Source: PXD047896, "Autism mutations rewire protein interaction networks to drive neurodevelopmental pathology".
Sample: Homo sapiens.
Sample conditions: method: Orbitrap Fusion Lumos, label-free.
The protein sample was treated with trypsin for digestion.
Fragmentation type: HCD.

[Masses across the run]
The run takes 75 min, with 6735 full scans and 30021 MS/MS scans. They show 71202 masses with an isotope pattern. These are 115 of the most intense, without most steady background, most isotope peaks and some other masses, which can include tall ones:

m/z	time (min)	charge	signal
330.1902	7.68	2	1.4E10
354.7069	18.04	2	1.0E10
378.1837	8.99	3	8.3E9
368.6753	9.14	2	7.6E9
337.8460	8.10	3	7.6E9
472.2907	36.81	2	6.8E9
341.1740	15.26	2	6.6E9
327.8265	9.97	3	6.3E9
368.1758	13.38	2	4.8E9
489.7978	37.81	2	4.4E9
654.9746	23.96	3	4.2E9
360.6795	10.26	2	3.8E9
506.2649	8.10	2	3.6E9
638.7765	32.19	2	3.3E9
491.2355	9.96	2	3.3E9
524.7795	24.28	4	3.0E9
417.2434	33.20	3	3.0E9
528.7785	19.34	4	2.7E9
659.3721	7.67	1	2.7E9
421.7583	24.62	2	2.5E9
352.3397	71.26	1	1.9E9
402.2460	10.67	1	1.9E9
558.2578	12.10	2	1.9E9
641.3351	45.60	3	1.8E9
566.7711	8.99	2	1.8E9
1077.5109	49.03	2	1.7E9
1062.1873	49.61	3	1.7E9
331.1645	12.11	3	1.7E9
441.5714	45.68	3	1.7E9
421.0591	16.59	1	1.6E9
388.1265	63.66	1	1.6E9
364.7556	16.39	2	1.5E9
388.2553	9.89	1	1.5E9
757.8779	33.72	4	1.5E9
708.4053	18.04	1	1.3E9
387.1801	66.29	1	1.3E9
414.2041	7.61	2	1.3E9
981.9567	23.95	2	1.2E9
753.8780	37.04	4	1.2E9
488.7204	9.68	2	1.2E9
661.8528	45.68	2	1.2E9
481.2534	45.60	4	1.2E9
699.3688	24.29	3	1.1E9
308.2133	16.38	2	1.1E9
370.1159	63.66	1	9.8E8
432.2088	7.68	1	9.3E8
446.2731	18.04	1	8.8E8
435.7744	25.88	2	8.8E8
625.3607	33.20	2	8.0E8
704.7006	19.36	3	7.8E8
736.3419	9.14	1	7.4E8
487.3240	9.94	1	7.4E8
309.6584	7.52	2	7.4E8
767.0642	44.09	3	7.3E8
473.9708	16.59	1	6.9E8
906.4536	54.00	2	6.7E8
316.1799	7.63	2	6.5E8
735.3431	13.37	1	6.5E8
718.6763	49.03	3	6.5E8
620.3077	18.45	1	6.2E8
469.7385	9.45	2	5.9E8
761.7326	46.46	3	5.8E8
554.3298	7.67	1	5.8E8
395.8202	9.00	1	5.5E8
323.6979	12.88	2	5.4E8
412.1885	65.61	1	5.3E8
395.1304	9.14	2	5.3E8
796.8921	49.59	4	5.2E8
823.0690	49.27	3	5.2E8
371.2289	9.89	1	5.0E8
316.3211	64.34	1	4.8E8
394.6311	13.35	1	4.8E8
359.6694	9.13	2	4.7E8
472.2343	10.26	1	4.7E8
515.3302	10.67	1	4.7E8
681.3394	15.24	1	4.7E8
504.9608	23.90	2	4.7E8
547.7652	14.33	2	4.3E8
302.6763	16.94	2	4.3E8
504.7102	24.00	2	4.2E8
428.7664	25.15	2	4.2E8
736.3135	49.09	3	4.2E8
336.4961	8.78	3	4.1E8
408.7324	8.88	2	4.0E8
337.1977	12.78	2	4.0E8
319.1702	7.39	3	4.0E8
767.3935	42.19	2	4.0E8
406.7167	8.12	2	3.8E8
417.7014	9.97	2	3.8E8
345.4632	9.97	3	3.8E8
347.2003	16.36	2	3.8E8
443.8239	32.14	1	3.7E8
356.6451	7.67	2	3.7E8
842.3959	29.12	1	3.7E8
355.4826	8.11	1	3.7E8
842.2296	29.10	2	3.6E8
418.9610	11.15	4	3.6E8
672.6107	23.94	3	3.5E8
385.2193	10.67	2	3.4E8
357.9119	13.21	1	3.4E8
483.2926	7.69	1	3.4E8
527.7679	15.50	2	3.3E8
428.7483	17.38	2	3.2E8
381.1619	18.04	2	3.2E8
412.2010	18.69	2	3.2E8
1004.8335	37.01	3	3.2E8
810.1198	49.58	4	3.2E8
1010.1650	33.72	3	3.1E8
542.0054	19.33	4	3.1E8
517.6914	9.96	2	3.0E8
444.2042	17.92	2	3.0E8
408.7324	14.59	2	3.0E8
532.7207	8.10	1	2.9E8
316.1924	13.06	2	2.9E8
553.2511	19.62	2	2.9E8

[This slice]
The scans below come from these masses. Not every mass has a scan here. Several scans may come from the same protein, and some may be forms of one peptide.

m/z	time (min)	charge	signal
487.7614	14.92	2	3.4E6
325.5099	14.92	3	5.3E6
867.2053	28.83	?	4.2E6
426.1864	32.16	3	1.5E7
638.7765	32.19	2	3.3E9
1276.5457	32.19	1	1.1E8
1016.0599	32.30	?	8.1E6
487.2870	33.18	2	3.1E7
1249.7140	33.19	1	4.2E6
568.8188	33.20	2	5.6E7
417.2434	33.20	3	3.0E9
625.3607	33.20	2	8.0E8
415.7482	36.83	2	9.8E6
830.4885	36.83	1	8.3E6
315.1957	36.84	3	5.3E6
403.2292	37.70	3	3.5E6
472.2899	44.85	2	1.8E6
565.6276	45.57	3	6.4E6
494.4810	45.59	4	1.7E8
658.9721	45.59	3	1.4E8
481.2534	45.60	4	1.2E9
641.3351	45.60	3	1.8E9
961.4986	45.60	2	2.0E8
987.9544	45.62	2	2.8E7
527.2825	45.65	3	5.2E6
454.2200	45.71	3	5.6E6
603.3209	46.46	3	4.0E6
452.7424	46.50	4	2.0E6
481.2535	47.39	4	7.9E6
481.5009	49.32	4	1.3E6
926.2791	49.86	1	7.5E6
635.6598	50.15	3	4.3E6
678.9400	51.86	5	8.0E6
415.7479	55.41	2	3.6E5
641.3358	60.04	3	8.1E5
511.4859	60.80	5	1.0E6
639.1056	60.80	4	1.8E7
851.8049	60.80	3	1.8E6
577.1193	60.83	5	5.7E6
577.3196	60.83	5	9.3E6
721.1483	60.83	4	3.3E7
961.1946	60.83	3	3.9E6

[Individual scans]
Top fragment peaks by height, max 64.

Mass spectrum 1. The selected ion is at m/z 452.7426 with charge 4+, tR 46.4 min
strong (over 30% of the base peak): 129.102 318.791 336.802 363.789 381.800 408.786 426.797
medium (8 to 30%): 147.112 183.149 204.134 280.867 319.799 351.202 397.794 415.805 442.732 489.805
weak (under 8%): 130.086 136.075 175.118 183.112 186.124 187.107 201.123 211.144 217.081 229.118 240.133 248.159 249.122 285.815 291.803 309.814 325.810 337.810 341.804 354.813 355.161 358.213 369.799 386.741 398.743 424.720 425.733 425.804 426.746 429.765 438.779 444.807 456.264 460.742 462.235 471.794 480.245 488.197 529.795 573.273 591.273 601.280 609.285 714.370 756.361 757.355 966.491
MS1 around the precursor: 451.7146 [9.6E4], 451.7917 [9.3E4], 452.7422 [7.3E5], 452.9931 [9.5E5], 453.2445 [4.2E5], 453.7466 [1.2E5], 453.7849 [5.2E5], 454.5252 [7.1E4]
Best match: LDEKDLKPLFEEFGK (good, 90%)
Protein: CUGBP Elav-like family member 4 (CELF4, Q9BZC1)
Peaks accounted for: y1 at 147.11 | y2 at 204.13 | y3 at 351.20 | y4 at 480.25 | y5 at 609.29 | y6 at 756.36 | y8 at 966.49 | b2 at 229.12 | b5 at 601.28 | b6 at 714.37 | y1-H2O at 129.10 | y1-NH3 at 130.09 | y2-H2O at 186.12 | y2-NH3 at 187.11 | y4-H2O at 462.24 | y5-H2O at 591.27 | a2 at 201.12

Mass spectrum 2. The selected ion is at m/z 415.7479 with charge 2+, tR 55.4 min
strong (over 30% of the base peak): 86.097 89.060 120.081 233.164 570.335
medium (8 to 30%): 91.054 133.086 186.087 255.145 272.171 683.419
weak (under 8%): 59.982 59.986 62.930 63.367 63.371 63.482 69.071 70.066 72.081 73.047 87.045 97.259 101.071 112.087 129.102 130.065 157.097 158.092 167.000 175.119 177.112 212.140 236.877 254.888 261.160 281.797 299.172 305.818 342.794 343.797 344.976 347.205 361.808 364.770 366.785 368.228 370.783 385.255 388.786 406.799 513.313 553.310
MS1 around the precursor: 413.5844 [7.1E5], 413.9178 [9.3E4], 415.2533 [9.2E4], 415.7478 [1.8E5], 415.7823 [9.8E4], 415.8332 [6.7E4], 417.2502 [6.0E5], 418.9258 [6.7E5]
Best match: FIGQIPR (firm, 99%)
Protein: CUGBP Elav-like family member 4 (CELF4, Q9BZC1)
Peaks accounted for: y1 at 175.12 | y2 at 272.17 | y3 at 385.26 | y4 at 513.31 | y5 at 570.34 | y6 at 683.42 | b2 at 261.16 | y1-NH3 at 158.09 | y2-NH3 at 255.15 | y3-NH3 at 368.23 | y5-NH3 at 553.31 | a2 at 233.16 | GQ internal at 186.09 | IGQ internal at 299.17 | imm P at 70.07 | imm L/I at 86.10 | imm Q at 101.07 | imm R-NH3 at 112.09 | imm F at 120.08

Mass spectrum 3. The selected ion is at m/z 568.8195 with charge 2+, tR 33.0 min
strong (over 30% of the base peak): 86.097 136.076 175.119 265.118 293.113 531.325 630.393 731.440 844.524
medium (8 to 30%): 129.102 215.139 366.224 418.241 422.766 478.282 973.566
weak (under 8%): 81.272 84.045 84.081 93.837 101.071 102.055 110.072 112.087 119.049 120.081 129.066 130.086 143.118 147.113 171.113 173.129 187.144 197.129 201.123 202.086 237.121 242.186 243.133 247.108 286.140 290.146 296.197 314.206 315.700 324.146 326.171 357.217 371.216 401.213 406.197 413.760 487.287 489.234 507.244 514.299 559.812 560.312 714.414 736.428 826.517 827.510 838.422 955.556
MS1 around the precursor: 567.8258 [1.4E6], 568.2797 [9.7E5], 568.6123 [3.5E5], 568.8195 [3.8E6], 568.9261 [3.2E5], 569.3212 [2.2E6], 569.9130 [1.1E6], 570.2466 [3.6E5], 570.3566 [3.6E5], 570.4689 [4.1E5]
Best match: YELTVLKDR (firm, 99%)
Protein: CUGBP Elav-like family member 4 (CELF4, Q9BZC1) (or a close relative)
Peaks accounted for: y1 at 175.12 | y2 at 290.15 | y3 at 418.24 | y4 at 531.33 | y5 at 630.39 | y5++ at 315.70 | y6 at 731.44 | y6++ at 366.22 | y7 at 844.52 | y7++ at 422.77 | y8 at 973.57 | y8++ at 487.29 | b2 at 293.11 | b3 at 406.20 | b4 at 507.24 | y3-NH3 at 401.21 | y4-NH3 at 514.30 | y6-NH3 at 714.41 | y6-H2O++ at 357.22 | y7-H2O at 826.52 | y7-H2O++ at 413.76 | y8-H2O at 955.56 | y8-H2O++ at 478.28 | b4-H2O at 489.23 | a2 at 265.12 | parent-H2O++ at 559.81 | TV-CO internal at 173.13 | LT-CO internal at 187.14 | LT-H2O internal at 197.13 | TV internal at 201.12 | LT internal at 215.14 | LK internal at 242.19 | EL internal at 243.13 | LTV-H2O internal at 296.20 | LTV internal at 314.21 | imm E-H2O at 84.05 | imm K-NH3 at 84.08 | imm L/I at 86.10 | imm E at 102.06 | imm R-NH3 at 112.09 | imm Y at 136.08 | parent-H2O++ isotope at 560.31

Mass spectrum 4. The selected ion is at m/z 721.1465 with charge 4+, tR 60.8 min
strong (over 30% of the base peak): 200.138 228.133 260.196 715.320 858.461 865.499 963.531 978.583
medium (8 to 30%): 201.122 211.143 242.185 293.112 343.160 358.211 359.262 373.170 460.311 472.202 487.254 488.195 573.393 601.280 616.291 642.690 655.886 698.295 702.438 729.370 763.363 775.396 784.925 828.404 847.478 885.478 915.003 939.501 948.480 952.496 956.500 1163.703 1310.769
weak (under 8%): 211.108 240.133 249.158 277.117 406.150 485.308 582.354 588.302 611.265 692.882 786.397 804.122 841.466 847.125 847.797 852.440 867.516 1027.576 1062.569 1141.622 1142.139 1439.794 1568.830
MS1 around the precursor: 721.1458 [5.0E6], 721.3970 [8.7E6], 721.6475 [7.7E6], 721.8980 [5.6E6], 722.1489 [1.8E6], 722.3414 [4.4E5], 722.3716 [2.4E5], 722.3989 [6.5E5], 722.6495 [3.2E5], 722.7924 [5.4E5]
Best match: NLDEKDLKPLFEEFGKIYELTVLK (firm, 99%)
Protein: CUGBP Elav-like family member 4 (CELF4, Q9BZC1)
Peaks accounted for: y2 at 260.20 | y3 at 359.26 | y4 at 460.31 | y5 at 573.39 | y6 at 702.44 | y7 at 865.50 | y8 at 978.58 | y10 at 1163.70 | y10++ at 582.35 | y11 at 1310.77 | y11++ at 655.89 | y12 at 1439.79 | y13++ at 784.93 | y14++ at 858.46 | y15++ at 915.00 | y16++ at 963.53 | y16+++ at 642.69 | y17++ at 1027.58 | y19++ at 1141.62 | y20+++ at 804.12 | y22+++ at 885.48 | b2 at 228.13 | b3 at 343.16 | b4 at 472.20 | b6 at 715.32 | b7 at 828.40 | b8 at 956.50 | b13++ at 786.40 | b16++ at 952.50 | y2-H2O at 242.19 | b2-NH3 at 211.11 | b6-NH3 at 698.30 | a2 at 200.14 | TV internal at 201.12 | PL internal at 211.14 | FE internal at 277.12 | YE internal at 293.11 | PLF internal at 358.21 | DEK internal at 373.17 | KDLK internal at 485.31 | PLFE internal at 487.25 | DEKD internal at 488.20 | PLFEE internal at 616.29 | PLFEEF internal at 763.36

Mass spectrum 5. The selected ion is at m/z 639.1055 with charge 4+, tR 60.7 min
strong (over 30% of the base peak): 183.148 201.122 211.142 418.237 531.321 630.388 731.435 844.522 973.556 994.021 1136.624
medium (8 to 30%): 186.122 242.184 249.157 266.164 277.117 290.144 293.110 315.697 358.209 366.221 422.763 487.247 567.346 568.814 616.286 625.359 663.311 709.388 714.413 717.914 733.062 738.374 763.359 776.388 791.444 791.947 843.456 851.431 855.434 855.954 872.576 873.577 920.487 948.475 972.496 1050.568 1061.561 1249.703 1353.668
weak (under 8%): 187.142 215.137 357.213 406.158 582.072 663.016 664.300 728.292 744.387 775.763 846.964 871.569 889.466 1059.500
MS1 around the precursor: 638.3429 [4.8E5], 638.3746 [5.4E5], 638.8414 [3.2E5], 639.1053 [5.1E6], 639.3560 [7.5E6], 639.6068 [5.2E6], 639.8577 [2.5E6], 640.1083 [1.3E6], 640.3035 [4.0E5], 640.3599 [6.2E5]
Relative to scan 3, the neutral mass is about 1416.77 Da heavier. Recurring here: scan 3's y4, y5, y5++, y6, y6++, y7, y7++ and y8.
Best match: DLKPLFEEFGKIYELTVLKDR (firm, 99%)
Protein: CUGBP Elav-like family member 4 (CELF4, Q9BZC1)
Peaks accounted for: y2 at 290.14 | y3 at 418.24 | y4 at 531.32 | y4++ at 266.16 | y5 at 630.39 | y5++ at 315.70 | y6 at 731.44 | y6++ at 366.22 | y7 at 844.52 | y7++ at 422.76 | y8 at 973.56 | y9 at 1136.62 | y9++ at 568.81 | y10 at 1249.70 | y10++ at 625.36 | y12++ at 717.91 | y13++ at 791.44 | y15++ at 920.49 | y16++ at 994.02 | y16+++ at 663.02 | y17++ at 1050.57 | y18+++ at 733.06 | y19+++ at 775.76 | y19++++ at 582.07 | b3 at 357.21 | b5 at 567.35 | b6 at 714.41 | b7 at 843.46 | b8 at 972.50 | b12++ at 709.39 | b14++ at 855.43 | y14-H2O++ at 846.96 | a2 at 201.12 | PL-CO internal at 183.15 | GK internal at 186.12 | LT-CO internal at 187.14 | PL internal at 211.14 | LT internal at 215.14 | LK internal at 242.18 | FE internal at 277.12 | YE internal at 293.11 | PLF internal at 358.21 | FEE internal at 406.16 | PLFEEF internal at 763.36 | y13++ isotope at 791.95

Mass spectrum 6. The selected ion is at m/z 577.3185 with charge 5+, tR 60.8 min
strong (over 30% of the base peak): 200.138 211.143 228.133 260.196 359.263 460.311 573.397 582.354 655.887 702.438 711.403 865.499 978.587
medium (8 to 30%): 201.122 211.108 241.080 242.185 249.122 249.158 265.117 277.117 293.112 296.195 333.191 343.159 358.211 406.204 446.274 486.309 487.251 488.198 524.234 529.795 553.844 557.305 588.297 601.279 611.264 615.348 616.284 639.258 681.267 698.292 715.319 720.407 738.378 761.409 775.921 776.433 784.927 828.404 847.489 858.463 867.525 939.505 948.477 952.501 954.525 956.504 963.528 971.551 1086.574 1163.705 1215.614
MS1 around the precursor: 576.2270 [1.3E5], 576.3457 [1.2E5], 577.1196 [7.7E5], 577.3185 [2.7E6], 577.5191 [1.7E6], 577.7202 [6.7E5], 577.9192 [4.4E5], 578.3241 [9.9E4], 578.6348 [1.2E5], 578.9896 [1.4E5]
Best match: NLDEKDLKPLFEEFGKIYELTVLK via the M+1 peak (firm, 99%)
Protein: CUGBP Elav-like family member 4 (CELF4, Q9BZC1)
Peaks accounted for: y2 at 260.20 | y3 at 359.26 | y4 at 460.31 | y5 at 573.40 | y6 at 702.44 | y7 at 865.50 | y8 at 978.59 | y9++ at 553.84 | y10 at 1163.71 | y10++ at 582.35 | y11++ at 655.89 | y12++ at 720.41 | y13++ at 784.93 | y14++ at 858.46 | y16++ at 963.53 | b2 at 228.13 | b3 at 343.16 | b6 at 715.32 | b7 at 828.40 | b8 at 956.50 | b16++ at 952.50 | y2-H2O at 242.19 | y7-H2O at 847.49 | y12-H2O++ at 711.40 | y13-H2O++ at 775.92 | y16-H2O++ at 954.53 | b2-NH3 at 211.11 | b6-NH3 at 698.29 | a2 at 200.14 | TV internal at 201.12 | PL internal at 211.14 | FE-CO internal at 249.12 | YE-CO internal at 265.12 | FE internal at 277.12 | YE internal at 293.11 | FGK internal at 333.19 | PLF internal at 358.21 | FGKI internal at 446.27 | PLFE internal at 487.25 | DEKD internal at 488.20

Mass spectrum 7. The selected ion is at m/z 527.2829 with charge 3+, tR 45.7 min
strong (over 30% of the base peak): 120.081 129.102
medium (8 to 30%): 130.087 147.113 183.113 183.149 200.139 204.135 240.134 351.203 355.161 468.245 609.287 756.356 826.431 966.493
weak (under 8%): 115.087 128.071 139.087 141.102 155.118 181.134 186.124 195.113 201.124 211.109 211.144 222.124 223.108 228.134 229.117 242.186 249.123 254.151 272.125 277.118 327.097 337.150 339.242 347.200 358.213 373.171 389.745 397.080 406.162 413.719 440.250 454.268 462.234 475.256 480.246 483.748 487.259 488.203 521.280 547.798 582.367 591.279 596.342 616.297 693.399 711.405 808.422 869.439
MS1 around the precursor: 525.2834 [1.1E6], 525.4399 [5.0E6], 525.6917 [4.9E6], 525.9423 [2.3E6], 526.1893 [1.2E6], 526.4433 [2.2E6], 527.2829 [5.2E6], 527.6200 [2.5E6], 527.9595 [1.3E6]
Compared with scan 1, the neutral mass is about 228.11 Da lighter. Shared peaks include that scan's y1, y2, y3, y4, y5, y6 and y8. Moved by the same mass: scan 1's b5 to 373.17 (b3 here).
Best match: EKDLKPLFEEFGK (firm, 99%)
Protein: CUGBP Elav-like family member 4 (CELF4, Q9BZC1)
Peaks accounted for: y1 at 147.11 | y2 at 204.14 | y3 at 351.20 | y4 at 480.25 | y5 at 609.29 | y6 at 756.36 | y7 at 869.44 | y8 at 966.49 | y8++ at 483.75 | y9++ at 547.80 | b3 at 373.17 | b6 at 711.41 | y1-H2O at 129.10 | y1-NH3 at 130.09 | y2-H2O at 186.12 | y4-H2O at 462.23 | y5-H2O at 591.28 | b2-H2O at 240.13 | b3-H2O at 355.16 | b4-H2O at 468.25 | b5-H2O at 596.34 | b6-H2O at 693.40 | b6-H2O++ at 347.20 | parent-H2O+++ at 521.28 | PL-CO internal at 183.15 | DL-CO internal at 201.12 | PL internal at 211.14 | DL internal at 229.12 | LK internal at 242.19 | FE-CO internal at 249.12 | FE internal at 277.12 | LKP internal at 339.24 | PLF internal at 358.21 | FEE internal at 406.16 | DLKP internal at 454.27 | PLFE internal at 487.26 | PLFEE internal at 616.30 | imm F at 120.08

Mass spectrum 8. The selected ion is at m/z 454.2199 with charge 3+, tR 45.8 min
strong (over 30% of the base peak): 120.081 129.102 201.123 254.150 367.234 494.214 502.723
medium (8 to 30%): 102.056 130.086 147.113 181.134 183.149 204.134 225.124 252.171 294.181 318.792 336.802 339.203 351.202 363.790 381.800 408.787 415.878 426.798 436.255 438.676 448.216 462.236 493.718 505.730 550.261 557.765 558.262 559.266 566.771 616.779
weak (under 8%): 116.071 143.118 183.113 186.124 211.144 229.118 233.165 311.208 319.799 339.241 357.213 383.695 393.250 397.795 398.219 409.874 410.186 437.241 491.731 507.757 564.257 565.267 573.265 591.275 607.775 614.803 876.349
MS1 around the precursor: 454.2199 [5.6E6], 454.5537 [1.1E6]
Compared with scan 7, the neutral mass is about 219.19 Da lighter. Recurring here: scan 7's y1, y2 and y3.
Best match: DLKPLFEEFGK and a calcium ion in place of two protons (+37.947 Da), position not fixed by the fragments (good, 90%)
Protein: CUGBP Elav-like family member 4 (CELF4, Q9BZC1)
Peaks accounted for: y1 at 147.11 | y2 at 204.13 | y3 at 351.20 | y8++ at 502.72 | y9++ at 566.77 | y10+++ at 415.88 | b2 at 229.12 | b3 at 357.21 | b8++ at 505.73 | b10++ at 607.78 | y1-H2O at 129.10 | y1-NH3 at 130.09 | y2-H2O at 186.12 | y4-H2O at 462.24 | y8-H2O++ at 493.72 | y8-NH3++ at 494.21 | y9-H2O++ at 557.77 | y9-NH3++ at 558.26 | y10-NH3++ at 614.80 | b3-H2O at 339.20 | b4-H2O at 436.26 | b4-NH3 at 437.24 | a2 at 201.12 | parent-H2O+++ at 448.22 | PL-CO internal at 183.15 | PL internal at 211.14 | LKP internal at 339.24 | imm E at 102.06 | imm F at 120.08

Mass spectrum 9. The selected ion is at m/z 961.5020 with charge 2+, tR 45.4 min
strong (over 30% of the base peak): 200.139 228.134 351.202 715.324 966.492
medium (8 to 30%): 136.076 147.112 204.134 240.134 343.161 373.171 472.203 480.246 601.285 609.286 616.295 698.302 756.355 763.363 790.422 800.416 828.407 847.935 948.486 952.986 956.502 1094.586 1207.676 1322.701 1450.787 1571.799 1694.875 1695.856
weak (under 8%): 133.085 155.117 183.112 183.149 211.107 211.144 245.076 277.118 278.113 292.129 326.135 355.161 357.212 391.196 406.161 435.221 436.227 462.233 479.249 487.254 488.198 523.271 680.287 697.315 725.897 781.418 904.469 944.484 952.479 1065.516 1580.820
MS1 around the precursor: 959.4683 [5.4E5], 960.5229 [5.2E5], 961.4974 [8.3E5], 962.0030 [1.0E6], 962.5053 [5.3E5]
Compared with scan 1, the neutral mass is about 114.05 Da heavier. Shared peaks include scan 1's y1, y2, y3, y4, y5, y6 and y8. Moved by the same mass: that scan's b2 to 343.16 (b3 here), b5 to 715.32 (b6 here), b6 to 828.41 (b7 here).
Best match: NLDEKDLKPLFEEFGK (firm, 99%)
Protein: CUGBP Elav-like family member 4 (CELF4, Q9BZC1)
Peaks accounted for: y1 at 147.11 | y2 at 204.13 | y3 at 351.20 | y4 at 480.25 | y5 at 609.29 | y6 at 756.36 | y8 at 966.49 | y9 at 1094.59 | y10 at 1207.68 | y11 at 1322.70 | y12 at 1450.79 | y12++ at 725.90 | y13++ at 790.42 | y14 at 1694.88 | y14++ at 847.94 | y15++ at 904.47 | b2 at 228.13 | b3 at 343.16 | b4 at 472.20 | b6 at 715.32 | b7 at 828.41 | b8 at 956.50 | b13 at 1571.80 | y4-H2O at 462.23 | y8-H2O at 948.49 | y13-H2O++ at 781.42 | b2-NH3 at 211.11 | b3-NH3 at 326.14 | b6-H2O at 697.32 | b6-NH3 at 698.30 | a2 at 200.14 | a7 at 800.42 | parent-NH3++ at 952.99 | PL-CO internal at 183.15 | PL internal at 211.14 | DE internal at 245.08 | FE internal at 277.12 | DEK-H2O internal at 355.16 | KDL internal at 357.21 | DEK internal at 373.17 | FEE internal at 406.16 | PLFE internal at 487.25 | DEKD internal at 488.20 | PLFEE internal at 616.30 | PLFEEF internal at 763.36

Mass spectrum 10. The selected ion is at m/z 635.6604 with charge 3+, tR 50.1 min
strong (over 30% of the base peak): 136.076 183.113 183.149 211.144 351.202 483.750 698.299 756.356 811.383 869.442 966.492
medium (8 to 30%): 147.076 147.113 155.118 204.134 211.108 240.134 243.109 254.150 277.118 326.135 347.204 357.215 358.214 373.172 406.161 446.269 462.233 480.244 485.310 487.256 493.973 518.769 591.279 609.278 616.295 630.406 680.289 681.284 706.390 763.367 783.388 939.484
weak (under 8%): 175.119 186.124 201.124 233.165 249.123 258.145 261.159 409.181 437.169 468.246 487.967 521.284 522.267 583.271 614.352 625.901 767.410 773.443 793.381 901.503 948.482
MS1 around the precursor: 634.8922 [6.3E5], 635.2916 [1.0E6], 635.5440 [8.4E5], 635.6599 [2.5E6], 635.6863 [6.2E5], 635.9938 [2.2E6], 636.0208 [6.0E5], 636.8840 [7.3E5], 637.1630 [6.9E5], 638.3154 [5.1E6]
Relative to scan 9, this peptide measures about 17.03 Da lighter. Recurring here: that scan's y1, y2, y3, y4, y6 and y8. Shifted by that mass: that scan's b2 to 211.11, b3 to 326.14, b6 to 698.30, b7 to 811.38, b8 to 939.48.
Best match: N(-17.03)LDEKDLKPLFEEFGK (fair, 75%)
Protein: CUGBP Elav-like family member 4 (CELF4, Q9BZC1), if the peptide is right
Peaks accounted for: y1 at 147.11 | y2 at 204.13 | y3 at 351.20 | y4 at 480.24 | y6 at 756.36 | y7 at 869.44 | y8 at 966.49 | y8++ at 483.75 | b2 at 211.11 | b3 at 326.14 | b5 at 583.27 | b6 at 698.30 | b7 at 811.38 | b8 at 939.48 | b9++ at 518.77 | y2-H2O at 186.12 | y4-H2O at 462.23 | y5-H2O at 591.28 | y8-H2O at 948.48 | b4-H2O at 437.17 | b6-H2O at 680.29 | a2 at 183.11 | a7 at 783.39 | PL-CO internal at 183.15 | PL internal at 211.14 | LF-CO internal at 233.17 | EK-H2O internal at 240.13 | FE-CO internal at 249.12 | EK internal at 258.15 | LF internal at 261.16 | FE internal at 277.12 | KDL internal at 357.22 | PLF internal at 358.21 | DEK internal at 373.17 | FEE internal at 406.16 | KDLK internal at 485.31 | PLFE internal at 487.26 | PLFEE internal at 616.30 | PLFEEF internal at 763.37

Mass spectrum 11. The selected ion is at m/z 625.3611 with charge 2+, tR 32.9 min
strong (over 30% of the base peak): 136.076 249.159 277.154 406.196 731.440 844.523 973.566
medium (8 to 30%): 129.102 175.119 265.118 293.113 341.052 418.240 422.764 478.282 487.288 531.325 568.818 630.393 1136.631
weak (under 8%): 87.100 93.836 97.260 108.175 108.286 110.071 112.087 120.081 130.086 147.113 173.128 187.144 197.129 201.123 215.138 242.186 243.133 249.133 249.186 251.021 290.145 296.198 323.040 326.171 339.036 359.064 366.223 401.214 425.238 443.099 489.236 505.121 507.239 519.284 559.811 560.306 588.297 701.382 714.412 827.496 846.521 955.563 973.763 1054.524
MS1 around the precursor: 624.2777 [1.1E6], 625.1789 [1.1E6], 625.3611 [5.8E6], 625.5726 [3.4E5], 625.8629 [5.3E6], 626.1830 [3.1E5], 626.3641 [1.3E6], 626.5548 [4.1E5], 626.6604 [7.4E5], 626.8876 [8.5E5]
Compared with scan 3, this peptide measures about 113.08 Da heavier. The two peak together, so the shorter may have broken off the longer in the ion source. The peaks in common include that scan's y4, y5, y6, y6++, y7, y7++, y8 and y8++. Shifted by that mass: scan 3's b2 to 406.20 (b3 here), b3 to 519.28 (b4 here).
Best match: IYELTVLKDR (firm, 99%)
Protein: CUGBP Elav-like family member 4 (CELF4, Q9BZC1) (or a close relative)
Peaks accounted for: y1 at 175.12 | y2 at 290.15 | y3 at 418.24 | y4 at 531.33 | y5 at 630.39 | y6 at 731.44 | y6++ at 366.22 | y7 at 844.52 | y7++ at 422.76 | y8 at 973.57 | y8++ at 487.29 | y9 at 1136.63 | y9++ at 568.82 | b2 at 277.15 | b3 at 406.20 | b4 at 519.28 | y3-NH3 at 401.21 | y6-NH3 at 714.41 | y7-NH3 at 827.50 | y8-H2O at 955.56 | y8-H2O++ at 478.28 | y9-H2O++ at 559.81 | y9-NH3++ at 560.31 | b6-H2O at 701.38 | a2 at 249.16 | TV-CO internal at 173.13 | LT-CO internal at 187.14 | LT-H2O internal at 197.13 | TV internal at 201.12 | LT internal at 215.14 | LK internal at 242.19 | EL internal at 243.13 | YE-CO internal at 265.12 | YE internal at 293.11 | imm R-NH3 at 112.09 | imm Y at 136.08

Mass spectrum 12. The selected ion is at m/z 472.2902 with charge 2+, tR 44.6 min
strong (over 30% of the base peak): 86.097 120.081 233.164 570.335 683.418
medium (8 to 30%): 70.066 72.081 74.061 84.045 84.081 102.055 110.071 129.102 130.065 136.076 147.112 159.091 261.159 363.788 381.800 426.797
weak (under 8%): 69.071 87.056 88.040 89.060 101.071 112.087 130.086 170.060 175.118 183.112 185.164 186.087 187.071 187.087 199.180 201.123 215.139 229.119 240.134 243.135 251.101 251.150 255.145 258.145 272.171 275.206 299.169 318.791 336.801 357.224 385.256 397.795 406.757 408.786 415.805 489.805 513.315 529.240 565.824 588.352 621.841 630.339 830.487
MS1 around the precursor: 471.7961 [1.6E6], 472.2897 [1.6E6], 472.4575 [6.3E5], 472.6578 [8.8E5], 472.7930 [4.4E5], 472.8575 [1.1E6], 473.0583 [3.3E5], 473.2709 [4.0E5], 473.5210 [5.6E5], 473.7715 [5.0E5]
Against scan 2, the neutral mass is about 113.08 Da heavier. Shared peaks include that scan's y1, y2, y3, y4, y5 and y6.
Best match: LFIGQIPR (firm, 99%)
Protein: CUGBP Elav-like family member 4 (CELF4, Q9BZC1)
Peaks accounted for: y1 at 175.12 | y2 at 272.17 | y3 at 385.26 | y4 at 513.32 | y5 at 570.34 | y6 at 683.42 | y7 at 830.49 | b2 at 261.16 | y2-NH3 at 255.15 | a2 at 233.16 | GQ internal at 186.09 | IGQ internal at 299.17 | imm P at 70.07 | imm Q-NH3 at 84.05 | imm L/I at 86.10 | imm Q at 101.07 | imm R-NH3 at 112.09 | imm F at 120.08

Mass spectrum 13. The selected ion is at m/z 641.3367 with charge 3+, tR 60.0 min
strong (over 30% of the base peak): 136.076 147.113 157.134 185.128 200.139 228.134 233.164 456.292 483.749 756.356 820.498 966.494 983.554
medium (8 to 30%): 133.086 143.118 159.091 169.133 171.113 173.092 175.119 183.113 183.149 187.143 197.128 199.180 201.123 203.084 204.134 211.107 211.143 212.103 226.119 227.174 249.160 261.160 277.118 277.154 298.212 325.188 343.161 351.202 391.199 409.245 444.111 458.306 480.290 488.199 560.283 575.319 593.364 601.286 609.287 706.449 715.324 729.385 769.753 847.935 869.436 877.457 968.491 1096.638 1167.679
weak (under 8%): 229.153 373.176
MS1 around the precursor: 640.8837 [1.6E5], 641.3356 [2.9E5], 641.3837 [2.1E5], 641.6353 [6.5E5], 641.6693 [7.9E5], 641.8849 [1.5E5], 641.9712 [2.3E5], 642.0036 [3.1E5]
The same neutral mass as scan 9, at another charge, but 15 min later. Recurring here: that scan's b6, y1, y2, y3, y5, y6, y8 and y14++.
Best match: NLDEKDLKPLFEEFGK (firm, 99%)
Protein: CUGBP Elav-like family member 4 (CELF4, Q9BZC1)
Peaks accounted for: y1 at 147.11 | y2 at 204.13 | y3 at 351.20 | y5 at 609.29 | y6 at 756.36 | y7 at 869.44 | y8 at 966.49 | y8++ at 483.75 | y14++ at 847.94 | b2 at 228.13 | b3 at 343.16 | b6 at 715.32 | b2-NH3 at 211.11 | a2 at 200.14 | DEKD internal at 488.20

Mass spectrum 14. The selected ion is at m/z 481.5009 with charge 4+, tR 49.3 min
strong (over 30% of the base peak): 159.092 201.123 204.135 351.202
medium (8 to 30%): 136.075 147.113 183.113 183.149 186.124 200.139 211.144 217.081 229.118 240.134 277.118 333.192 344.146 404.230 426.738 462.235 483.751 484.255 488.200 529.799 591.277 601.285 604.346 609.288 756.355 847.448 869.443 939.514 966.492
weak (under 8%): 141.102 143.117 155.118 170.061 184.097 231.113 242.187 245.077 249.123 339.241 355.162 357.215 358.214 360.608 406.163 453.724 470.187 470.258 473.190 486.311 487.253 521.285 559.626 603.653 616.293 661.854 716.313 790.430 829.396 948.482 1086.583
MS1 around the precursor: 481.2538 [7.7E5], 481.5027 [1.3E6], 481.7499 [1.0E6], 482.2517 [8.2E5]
Against scan 9, this peptide measures about 0.99 Da heavier. Recurring here: that scan's y1, y2, y3, y5, y6, y8 and y13++. Shifted by that mass: that scan's b2 to 229.12, b3 to 344.15, b4 to 473.19, b6 to 716.31, b7 to 829.40.
Best match: N(+0.98)LDEKDLKPLFEEFGK (firm, 98%)
Protein: CUGBP Elav-like family member 4 (CELF4, Q9BZC1)
Peaks accounted for: y1 at 147.11 | y2 at 204.14 | y3 at 351.20 | y5 at 609.29 | y6 at 756.36 | y7 at 869.44 | y8 at 966.49 | y8++ at 483.75 | y10++ at 604.35 | y11++ at 661.85 | y13++ at 790.43 | b2 at 229.12 | b3 at 344.15 | b4 at 473.19 | b5 at 601.29 | b6 at 716.31 | b7 at 829.40 | y2-H2O at 186.12 | y3-H2O at 333.19 | y4-H2O at 462.24 | y5-H2O at 591.28 | y8-H2O at 948.48 | a2 at 201.12 | PL-CO internal at 183.15 | PL internal at 211.14 | DE-CO internal at 217.08 | LK internal at 242.19 | DE internal at 245.08 | FE-CO internal at 249.12 | FE internal at 277.12 | LKP internal at 339.24 | KDL internal at 357.22 | PLF internal at 358.21 | FEE internal at 406.16 | KPLF internal at 486.31 | PLFE internal at 487.25 | DEKD internal at 488.20 | y8++ isotope at 484.26

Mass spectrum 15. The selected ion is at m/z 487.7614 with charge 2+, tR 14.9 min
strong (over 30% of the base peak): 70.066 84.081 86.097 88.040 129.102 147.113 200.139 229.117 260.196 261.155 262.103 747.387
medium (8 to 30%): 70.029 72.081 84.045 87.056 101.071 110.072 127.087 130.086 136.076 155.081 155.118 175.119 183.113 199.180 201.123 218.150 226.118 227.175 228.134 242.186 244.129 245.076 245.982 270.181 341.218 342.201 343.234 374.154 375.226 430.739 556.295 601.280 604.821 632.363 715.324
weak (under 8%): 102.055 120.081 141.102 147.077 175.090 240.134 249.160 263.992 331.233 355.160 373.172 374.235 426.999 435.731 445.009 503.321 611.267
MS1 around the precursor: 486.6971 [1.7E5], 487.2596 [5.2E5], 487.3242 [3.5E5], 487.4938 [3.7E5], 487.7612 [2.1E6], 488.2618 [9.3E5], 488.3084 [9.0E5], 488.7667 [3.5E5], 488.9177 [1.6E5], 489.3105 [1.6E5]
Relative to scan 13, the neutral mass is about 947.48 Da lighter. Shared peaks include scan 13's b2, b6 and y1.
Best match: NLDEKDLK (firm, 99%)
Protein: CUGBP Elav-like family member 4 (CELF4, Q9BZC1)
Peaks accounted for: y1 at 147.11 | y2 at 260.20 | y3 at 375.23 | y4 at 503.32 | y5 at 632.36 | y6 at 747.39 | y7++ at 430.74 | b2 at 228.13 | b6 at 715.32 | y1-H2O at 129.10 | y1-NH3 at 130.09 | y2-H2O at 242.19 | a1 at 87.06 | a2 at 200.14 | DEK-H2O internal at 355.16 | DEK internal at 373.17 | imm E-H2O at 84.05 | imm K-NH3 at 84.08 | imm L/I at 86.10 | imm D at 88.04 | imm E at 102.06

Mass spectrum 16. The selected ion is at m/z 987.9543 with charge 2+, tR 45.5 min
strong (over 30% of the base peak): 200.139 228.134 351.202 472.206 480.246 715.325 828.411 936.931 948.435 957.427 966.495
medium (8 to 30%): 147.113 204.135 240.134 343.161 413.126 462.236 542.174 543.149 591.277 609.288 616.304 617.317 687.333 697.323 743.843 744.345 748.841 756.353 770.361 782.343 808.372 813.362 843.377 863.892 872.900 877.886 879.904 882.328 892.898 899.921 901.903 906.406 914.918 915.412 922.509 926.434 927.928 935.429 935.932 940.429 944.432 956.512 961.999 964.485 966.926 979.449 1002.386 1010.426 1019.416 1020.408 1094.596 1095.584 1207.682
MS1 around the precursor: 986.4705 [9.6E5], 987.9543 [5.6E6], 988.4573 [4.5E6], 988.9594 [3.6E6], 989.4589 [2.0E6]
Relative to scan 9, the neutral mass is about 52.90 Da heavier. The peaks in common include that scan's y2, y3, y4, y5, y6, y8, y9 and y10.
Best match: NLDEKDLKPLFEEFGK, carrying an iron(III) ion in place of three protons (+52.911 Da) at an undetermined site (good, 90%)
Protein: CUGBP Elav-like family member 4 (CELF4, Q9BZC1)
Peaks accounted for: y1 at 147.11 | y2 at 204.14 | y3 at 351.20 | y4 at 480.25 | y5 at 609.29 | y6 at 756.35 | y8 at 966.50 | y9 at 1094.60 | y10 at 1207.68 | b2 at 228.13 | b3 at 343.16 | b4 at 472.21 | b15++ at 914.92 | y4-H2O at 462.24 | y5-H2O at 591.28 | y12-NH3++ at 743.84 | y13-NH3++ at 808.37 | b14-NH3++ at 877.89 | a2 at 200.14 | parent-NH3++ at 979.45 | y12-NH3++ isotope at 744.35 | b15++ isotope at 915.41

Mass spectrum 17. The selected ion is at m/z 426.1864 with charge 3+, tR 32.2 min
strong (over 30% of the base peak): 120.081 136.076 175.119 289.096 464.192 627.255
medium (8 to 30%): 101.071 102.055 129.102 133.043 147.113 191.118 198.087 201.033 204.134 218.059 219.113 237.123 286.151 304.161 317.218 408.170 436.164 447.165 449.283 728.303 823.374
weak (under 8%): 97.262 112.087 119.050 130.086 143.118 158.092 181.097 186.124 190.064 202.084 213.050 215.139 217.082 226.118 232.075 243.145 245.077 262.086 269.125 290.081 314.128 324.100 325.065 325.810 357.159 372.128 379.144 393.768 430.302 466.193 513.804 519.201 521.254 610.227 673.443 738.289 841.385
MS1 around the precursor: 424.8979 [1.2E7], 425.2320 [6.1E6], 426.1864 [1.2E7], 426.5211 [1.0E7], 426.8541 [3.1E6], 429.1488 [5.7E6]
Best match: GC(+57.02)AFLTYC(+57.02)ER (firm, 99%)
Protein: CUGBP Elav-like family member 4 (CELF4, Q9BZC1)
Peaks accounted for: y1 at 175.12 | y2 at 304.16 | y3 at 464.19 | y4 at 627.26 | y4++ at 314.13 | y5 at 728.30 | y6 at 841.39 | b2 at 218.06 | b3 at 289.10 | b4 at 436.16 | y1-NH3 at 158.09 | y2-H2O at 286.15 | y3-NH3 at 447.17 | y4-NH3 at 610.23 | y6-H2O at 823.37 | a2 at 190.06 | a4 at 408.17 | AF-CO internal at 191.12 | LT internal at 215.14 | AF internal at 219.11 | C(+57.02)A internal at 232.08 | C(+57.02)E-CO internal at 262.09 | C(+57.02)E internal at 290.08 | YC(+57.02) internal at 324.10 | C(+57.02)AF internal at 379.14 | imm E at 102.06 | imm R-NH3 at 112.09 | imm F at 120.08 | imm C(cam) at 133.04 | imm Y at 136.08

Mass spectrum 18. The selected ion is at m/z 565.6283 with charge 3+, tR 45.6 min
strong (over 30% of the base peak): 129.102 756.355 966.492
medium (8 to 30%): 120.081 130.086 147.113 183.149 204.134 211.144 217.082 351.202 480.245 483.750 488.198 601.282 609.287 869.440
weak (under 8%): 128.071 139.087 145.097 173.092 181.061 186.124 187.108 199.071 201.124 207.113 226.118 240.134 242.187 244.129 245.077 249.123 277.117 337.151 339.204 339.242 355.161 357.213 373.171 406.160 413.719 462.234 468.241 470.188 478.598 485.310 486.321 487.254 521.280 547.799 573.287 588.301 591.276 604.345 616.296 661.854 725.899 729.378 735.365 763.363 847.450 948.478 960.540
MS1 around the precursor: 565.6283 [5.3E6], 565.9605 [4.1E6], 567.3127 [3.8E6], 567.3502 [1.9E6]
Relative to scan 1, the neutral mass is about 113.08 Da lighter. Recurring here: that scan's y1, y2, y3, y4, y5, y6 and y8. Moved by the same mass: that scan's b5 to 488.20 (b4 here), b6 to 601.28 (b5 here).
Best match: DEKDLKPLFEEFGK (firm, 99%)
Protein: CUGBP Elav-like family member 4 (CELF4, Q9BZC1)
Peaks accounted for: y1 at 147.11 | y2 at 204.13 | y3 at 351.20 | y4 at 480.25 | y5 at 609.29 | y6 at 756.36 | y7 at 869.44 | y8 at 966.49 | y8++ at 483.75 | y9++ at 547.80 | y10++ at 604.35 | y11++ at 661.85 | y12++ at 725.90 | b2 at 245.08 | b3 at 373.17 | b4 at 488.20 | b5 at 601.28 | b6 at 729.38 | b7++ at 413.72 | y1-H2O at 129.10 | y1-NH3 at 130.09 | y2-H2O at 186.12 | y2-NH3 at 187.11 | y4-H2O at 462.23 | y5-H2O at 591.28 | y8-H2O at 948.48 | b3-H2O at 355.16 | b4-H2O at 470.19 | a2 at 217.08 | a5 at 573.29 | PL-CO internal at 183.15 | PL internal at 211.14 | LK internal at 242.19 | KD internal at 244.13 | FE-CO internal at 249.12 | FE internal at 277.12 | LKP internal at 339.24 | KDL internal at 357.21 | FEE internal at 406.16 | KDLK internal at 485.31 | PLFE internal at 487.25 | PLFEE internal at 616.30 | PLFEEF internal at 763.36 | imm F at 120.08

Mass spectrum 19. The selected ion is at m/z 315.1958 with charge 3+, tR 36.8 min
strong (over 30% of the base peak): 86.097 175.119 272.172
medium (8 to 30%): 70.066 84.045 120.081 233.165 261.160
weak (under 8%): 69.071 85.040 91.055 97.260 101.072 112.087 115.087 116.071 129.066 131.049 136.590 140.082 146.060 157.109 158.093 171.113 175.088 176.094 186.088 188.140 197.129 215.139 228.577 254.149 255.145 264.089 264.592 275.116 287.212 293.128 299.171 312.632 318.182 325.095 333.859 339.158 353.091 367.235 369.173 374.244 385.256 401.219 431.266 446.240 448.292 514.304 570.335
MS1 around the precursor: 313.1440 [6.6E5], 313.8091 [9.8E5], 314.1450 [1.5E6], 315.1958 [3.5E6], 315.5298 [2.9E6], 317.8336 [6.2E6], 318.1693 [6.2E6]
Same neutral mass as scan 12, at another charge, but 8 min earlier. Shared peaks include scan 12's b2, y1, y2, y3 and y5.
Best match: LFIGQIPR (firm, 99%)
Protein: CUGBP Elav-like family member 4 (CELF4, Q9BZC1)
Peaks accounted for: y1 at 175.12 | y2 at 272.17 | y2++ at 136.59 | y3 at 385.26 | y5 at 570.34 | b2 at 261.16 | b3 at 374.24 | b4 at 431.27 | y1-H2O at 157.11 | y1-NH3 at 158.09 | y2-NH3 at 255.15 | a2 at 233.17 | IG internal at 171.11 | GQ internal at 186.09 | IGQ internal at 299.17 | FIG internal at 318.18 | FIGQ internal at 446.24 | imm P at 70.07 | imm Q-NH3 at 84.05 | imm L/I at 86.10 | imm Q at 101.07 | imm R-NH3 at 112.09 | imm F at 120.08

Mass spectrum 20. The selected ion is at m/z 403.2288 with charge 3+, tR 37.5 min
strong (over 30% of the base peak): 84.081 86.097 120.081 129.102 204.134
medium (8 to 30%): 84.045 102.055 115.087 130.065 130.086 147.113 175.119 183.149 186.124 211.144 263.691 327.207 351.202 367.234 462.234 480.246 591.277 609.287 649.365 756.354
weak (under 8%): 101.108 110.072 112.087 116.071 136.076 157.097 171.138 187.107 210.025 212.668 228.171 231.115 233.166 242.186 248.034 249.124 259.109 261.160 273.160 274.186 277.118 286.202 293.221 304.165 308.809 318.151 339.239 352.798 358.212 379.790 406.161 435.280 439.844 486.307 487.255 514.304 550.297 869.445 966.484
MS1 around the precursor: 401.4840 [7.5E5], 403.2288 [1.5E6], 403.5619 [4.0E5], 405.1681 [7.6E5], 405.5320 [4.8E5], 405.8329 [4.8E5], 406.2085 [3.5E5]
Compared with scan 7, the neutral mass is about 372.16 Da lighter. Shared peaks include scan 7's y1, y2, y3, y4, y5, y6 and y7. Shifted by that mass: that scan's b6 to 339.24 (b3 here).
Best match: LKPLFEEFGK (firm, 99%)
Protein: CUGBP Elav-like family member 4 (CELF4, Q9BZC1)
Peaks accounted for: y1 at 147.11 | y2 at 204.13 | y3 at 351.20 | y4 at 480.25 | y5 at 609.29 | y6 at 756.35 | y7 at 869.45 | b2 at 242.19 | b3 at 339.24 | y1-H2O at 129.10 | y1-NH3 at 130.09 | y2-H2O at 186.12 | y2-NH3 at 187.11 | y4-H2O at 462.23 | y5-H2O at 591.28 | PL-CO internal at 183.15 | PL internal at 211.14 | LF-CO internal at 233.17 | FE-CO internal at 249.12 | FE-H2O internal at 259.11 | LF internal at 261.16 | FE internal at 277.12 | PLF internal at 358.21 | FEE internal at 406.16 | KPLF internal at 486.31 | PLFE internal at 487.26 | imm E-H2O at 84.05 | imm K-NH3 at 84.08 | imm L/I at 86.10 | imm K at 101.11 | imm E at 102.06 | imm F at 120.08

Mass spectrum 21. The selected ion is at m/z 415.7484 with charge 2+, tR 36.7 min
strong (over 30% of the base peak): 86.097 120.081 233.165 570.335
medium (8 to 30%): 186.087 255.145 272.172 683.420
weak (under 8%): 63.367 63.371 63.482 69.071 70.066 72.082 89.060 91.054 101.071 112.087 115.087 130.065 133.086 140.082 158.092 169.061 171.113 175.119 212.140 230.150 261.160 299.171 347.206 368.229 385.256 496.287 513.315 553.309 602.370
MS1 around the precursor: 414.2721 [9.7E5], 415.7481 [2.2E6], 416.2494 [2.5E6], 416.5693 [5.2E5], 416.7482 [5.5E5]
The same precursor as scan 2, but 19 min earlier. Recurring here: that scan's b2, y1, y2, y3, y4, y5 and y6.
Best match: FIGQIPR (firm, 99%)
Protein: CUGBP Elav-like family member 4 (CELF4, Q9BZC1)
Peaks accounted for: y1 at 175.12 | y2 at 272.17 | y3 at 385.26 | y4 at 513.32 | y5 at 570.34 | y6 at 683.42 | b2 at 261.16 | y1-NH3 at 158.09 | y2-NH3 at 255.15 | y3-NH3 at 368.23 | y4-NH3 at 496.29 | y5-NH3 at 553.31 | a2 at 233.17 | IG internal at 171.11 | GQ internal at 186.09 | IGQ internal at 299.17 | imm P at 70.07 | imm L/I at 86.10 | imm Q at 101.07 | imm R-NH3 at 112.09 | imm F at 120.08

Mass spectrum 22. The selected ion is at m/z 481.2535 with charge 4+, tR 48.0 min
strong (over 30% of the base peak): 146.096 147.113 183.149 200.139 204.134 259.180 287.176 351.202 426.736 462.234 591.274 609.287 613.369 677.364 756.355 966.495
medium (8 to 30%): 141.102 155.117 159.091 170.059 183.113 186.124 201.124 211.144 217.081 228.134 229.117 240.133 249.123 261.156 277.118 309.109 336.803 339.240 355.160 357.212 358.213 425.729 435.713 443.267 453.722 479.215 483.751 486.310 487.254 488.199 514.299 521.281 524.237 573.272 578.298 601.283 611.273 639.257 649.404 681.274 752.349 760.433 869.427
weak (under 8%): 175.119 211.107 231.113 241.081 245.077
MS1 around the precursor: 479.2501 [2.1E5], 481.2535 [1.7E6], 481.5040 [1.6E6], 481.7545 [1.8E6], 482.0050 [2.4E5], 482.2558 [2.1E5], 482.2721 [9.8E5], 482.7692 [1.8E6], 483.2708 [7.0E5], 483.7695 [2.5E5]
Same neutral mass as scan 13, in a different charge state, but 12 min earlier. The peaks in common include scan 13's b2, y1, y2, y3, y5, y6, y8 and y8++.
Best match: NLDEKDLKPLFEEFGK (firm, 99%)
Protein: CUGBP Elav-like family member 4 (CELF4, Q9BZC1)
Peaks accounted for: y1 at 147.11 | y2 at 204.13 | y3 at 351.20 | y5 at 609.29 | y6 at 756.36 | y8 at 966.50 | y8++ at 483.75 | b2 at 228.13 | y2-H2O at 186.12 | y4-H2O at 462.23 | y5-H2O at 591.27 | b2-NH3 at 211.11 | a2 at 200.14 | LKP internal at 339.24 | KDL internal at 357.21 | PLF internal at 358.21 | KPLF internal at 486.31 | PLFE internal at 487.25 | DEKD internal at 488.20

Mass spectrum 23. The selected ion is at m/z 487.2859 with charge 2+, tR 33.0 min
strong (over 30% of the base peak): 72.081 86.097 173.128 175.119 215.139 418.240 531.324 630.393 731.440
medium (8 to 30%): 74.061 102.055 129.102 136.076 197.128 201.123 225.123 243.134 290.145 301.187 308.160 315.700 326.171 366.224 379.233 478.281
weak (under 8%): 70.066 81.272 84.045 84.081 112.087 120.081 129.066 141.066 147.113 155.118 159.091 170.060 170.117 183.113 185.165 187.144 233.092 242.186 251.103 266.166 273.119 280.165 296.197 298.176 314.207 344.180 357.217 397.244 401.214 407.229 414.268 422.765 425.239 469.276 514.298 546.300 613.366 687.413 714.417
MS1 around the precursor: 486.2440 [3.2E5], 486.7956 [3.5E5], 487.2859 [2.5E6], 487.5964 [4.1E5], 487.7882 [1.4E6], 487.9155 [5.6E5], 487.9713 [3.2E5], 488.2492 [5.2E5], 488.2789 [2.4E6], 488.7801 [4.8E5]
Compared with scan 3, this peptide measures about 163.07 Da lighter. The two peak together, so the shorter may have broken off the longer in the ion source. The peaks in common include scan 3's y2, y3, y4, y5, y5++, y6, y6++ and y7++. Shifted by that mass: that scan's b3 to 243.13 (b2 here), b4 to 344.18 (b3 here).
Best match: ELTVLKDR (firm, 99%)
Protein: CUGBP Elav-like family member 4 (CELF4, Q9BZC1) (or a close relative)
Peaks accounted for: y1 at 175.12 | y2 at 290.15 | y3 at 418.24 | y4 at 531.32 | y4++ at 266.17 | y5 at 630.39 | y5++ at 315.70 | y6 at 731.44 | y6++ at 366.22 | y7++ at 422.77 | b2 at 243.13 | b3 at 344.18 | y2-NH3 at 273.12 | y3-NH3 at 401.21 | y4-NH3 at 514.30 | y5-NH3 at 613.37 | y6-NH3 at 714.42 | y6-H2O++ at 357.22 | b2-H2O at 225.12 | b3-H2O at 326.17 | b4-H2O at 425.24 | a1 at 102.06 | a2 at 215.14 | parent-H2O++ at 478.28 | TV-CO internal at 173.13 | TV-H2O internal at 183.11 | TV internal at 201.12 | LK internal at 242.19 | LTV-H2O internal at 296.20 | LTV internal at 314.21 | imm V at 72.08 | imm T at 74.06 | imm E-H2O at 84.05 | imm K-NH3 at 84.08 | imm L/I at 86.10 | imm R-NH3 at 112.09

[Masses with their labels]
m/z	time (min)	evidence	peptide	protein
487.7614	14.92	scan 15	NLDEKDLK	CELF4
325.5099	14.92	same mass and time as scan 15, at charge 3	NLDEKDLK	CELF4
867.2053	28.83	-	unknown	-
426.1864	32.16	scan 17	GC(+57.02)AFLTYC(+57.02)ER	CELF4
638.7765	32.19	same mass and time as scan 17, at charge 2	GC(+57.02)AFLTYC(+57.02)ER	CELF4
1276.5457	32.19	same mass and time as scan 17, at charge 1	GC(+57.02)AFLTYC(+57.02)ER	CELF4
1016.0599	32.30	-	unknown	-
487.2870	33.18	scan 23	ELTVLKDR	CELF4 (or a close relative)
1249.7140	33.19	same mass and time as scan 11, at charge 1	IYELTVLKDR	CELF4 (or a close relative)
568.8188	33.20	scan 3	YELTVLKDR	CELF4 (or a close relative)
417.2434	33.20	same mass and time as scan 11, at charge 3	IYELTVLKDR	CELF4 (or a close relative)
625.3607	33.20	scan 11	IYELTVLKDR	CELF4 (or a close relative)
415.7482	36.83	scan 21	FIGQIPR	CELF4
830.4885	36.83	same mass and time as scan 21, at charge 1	FIGQIPR	CELF4
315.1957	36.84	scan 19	LFIGQIPR	CELF4
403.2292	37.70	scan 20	LKPLFEEFGK	CELF4
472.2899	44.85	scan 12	LFIGQIPR	CELF4
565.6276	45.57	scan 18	DEKDLKPLFEEFGK	CELF4
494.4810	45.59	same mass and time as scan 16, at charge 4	NLDEKDLKPLFEEFGK, carrying an iron(III) ion in place of three protons (+52.911 Da) at an undetermined site	CELF4
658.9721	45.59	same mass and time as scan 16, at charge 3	NLDEKDLKPLFEEFGK and an iron(III) ion in place of three protons (+52.911 Da), position not fixed by the fragments	CELF4
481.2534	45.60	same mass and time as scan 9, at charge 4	NLDEKDLKPLFEEFGK	CELF4
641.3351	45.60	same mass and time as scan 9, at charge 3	NLDEKDLKPLFEEFGK	CELF4
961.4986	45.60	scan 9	NLDEKDLKPLFEEFGK	CELF4
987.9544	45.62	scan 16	NLDEKDLKPLFEEFGK with an iron(III) ion in place of three protons (+52.911 Da); the site is not settled	CELF4
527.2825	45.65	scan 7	EKDLKPLFEEFGK	CELF4
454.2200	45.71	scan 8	DLKPLFEEFGK + a calcium ion in place of two protons (+37.947 Da) (site open)	CELF4
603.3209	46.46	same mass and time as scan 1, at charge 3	LDEKDLKPLFEEFGK	CELF4
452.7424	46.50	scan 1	LDEKDLKPLFEEFGK	CELF4
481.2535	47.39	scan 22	NLDEKDLKPLFEEFGK	CELF4
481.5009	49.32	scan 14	N(+0.98)LDEKDLKPLFEEFGK	CELF4
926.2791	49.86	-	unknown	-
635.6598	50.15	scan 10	N(-17.03)LDEKDLKPLFEEFGK (uncertain)	CELF4, if the peptide is right
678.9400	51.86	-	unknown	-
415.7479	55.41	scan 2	FIGQIPR	CELF4
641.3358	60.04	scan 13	NLDEKDLKPLFEEFGK	CELF4
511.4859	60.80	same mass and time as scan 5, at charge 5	DLKPLFEEFGKIYELTVLKDR	CELF4
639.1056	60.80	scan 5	DLKPLFEEFGKIYELTVLKDR	CELF4
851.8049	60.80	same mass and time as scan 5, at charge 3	DLKPLFEEFGKIYELTVLKDR	CELF4
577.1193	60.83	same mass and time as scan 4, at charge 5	NLDEKDLKPLFEEFGKIYELTVLK	CELF4
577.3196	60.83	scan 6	NLDEKDLKPLFEEFGKIYELTVLK via the M+1 peak	CELF4
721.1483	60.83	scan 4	NLDEKDLKPLFEEFGKIYELTVLK	CELF4
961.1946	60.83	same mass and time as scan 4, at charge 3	NLDEKDLKPLFEEFGKIYELTVLK	CELF4

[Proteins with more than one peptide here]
- Scans 1, 2, 3, 4, 5, 6, 7, 8, 9, 11, 12, 13, 14, 15, 16, 17, 18, 19, 20, 21, 22 and 23: 15 peptides of CUGBP Elav-like family member 4 (CELF4, Q9BZC1). These scans cover residues 56-89 and 96-105 of its 486 residues. 3 of the peptides could also come from a close relative. Scan 10 may belong here too.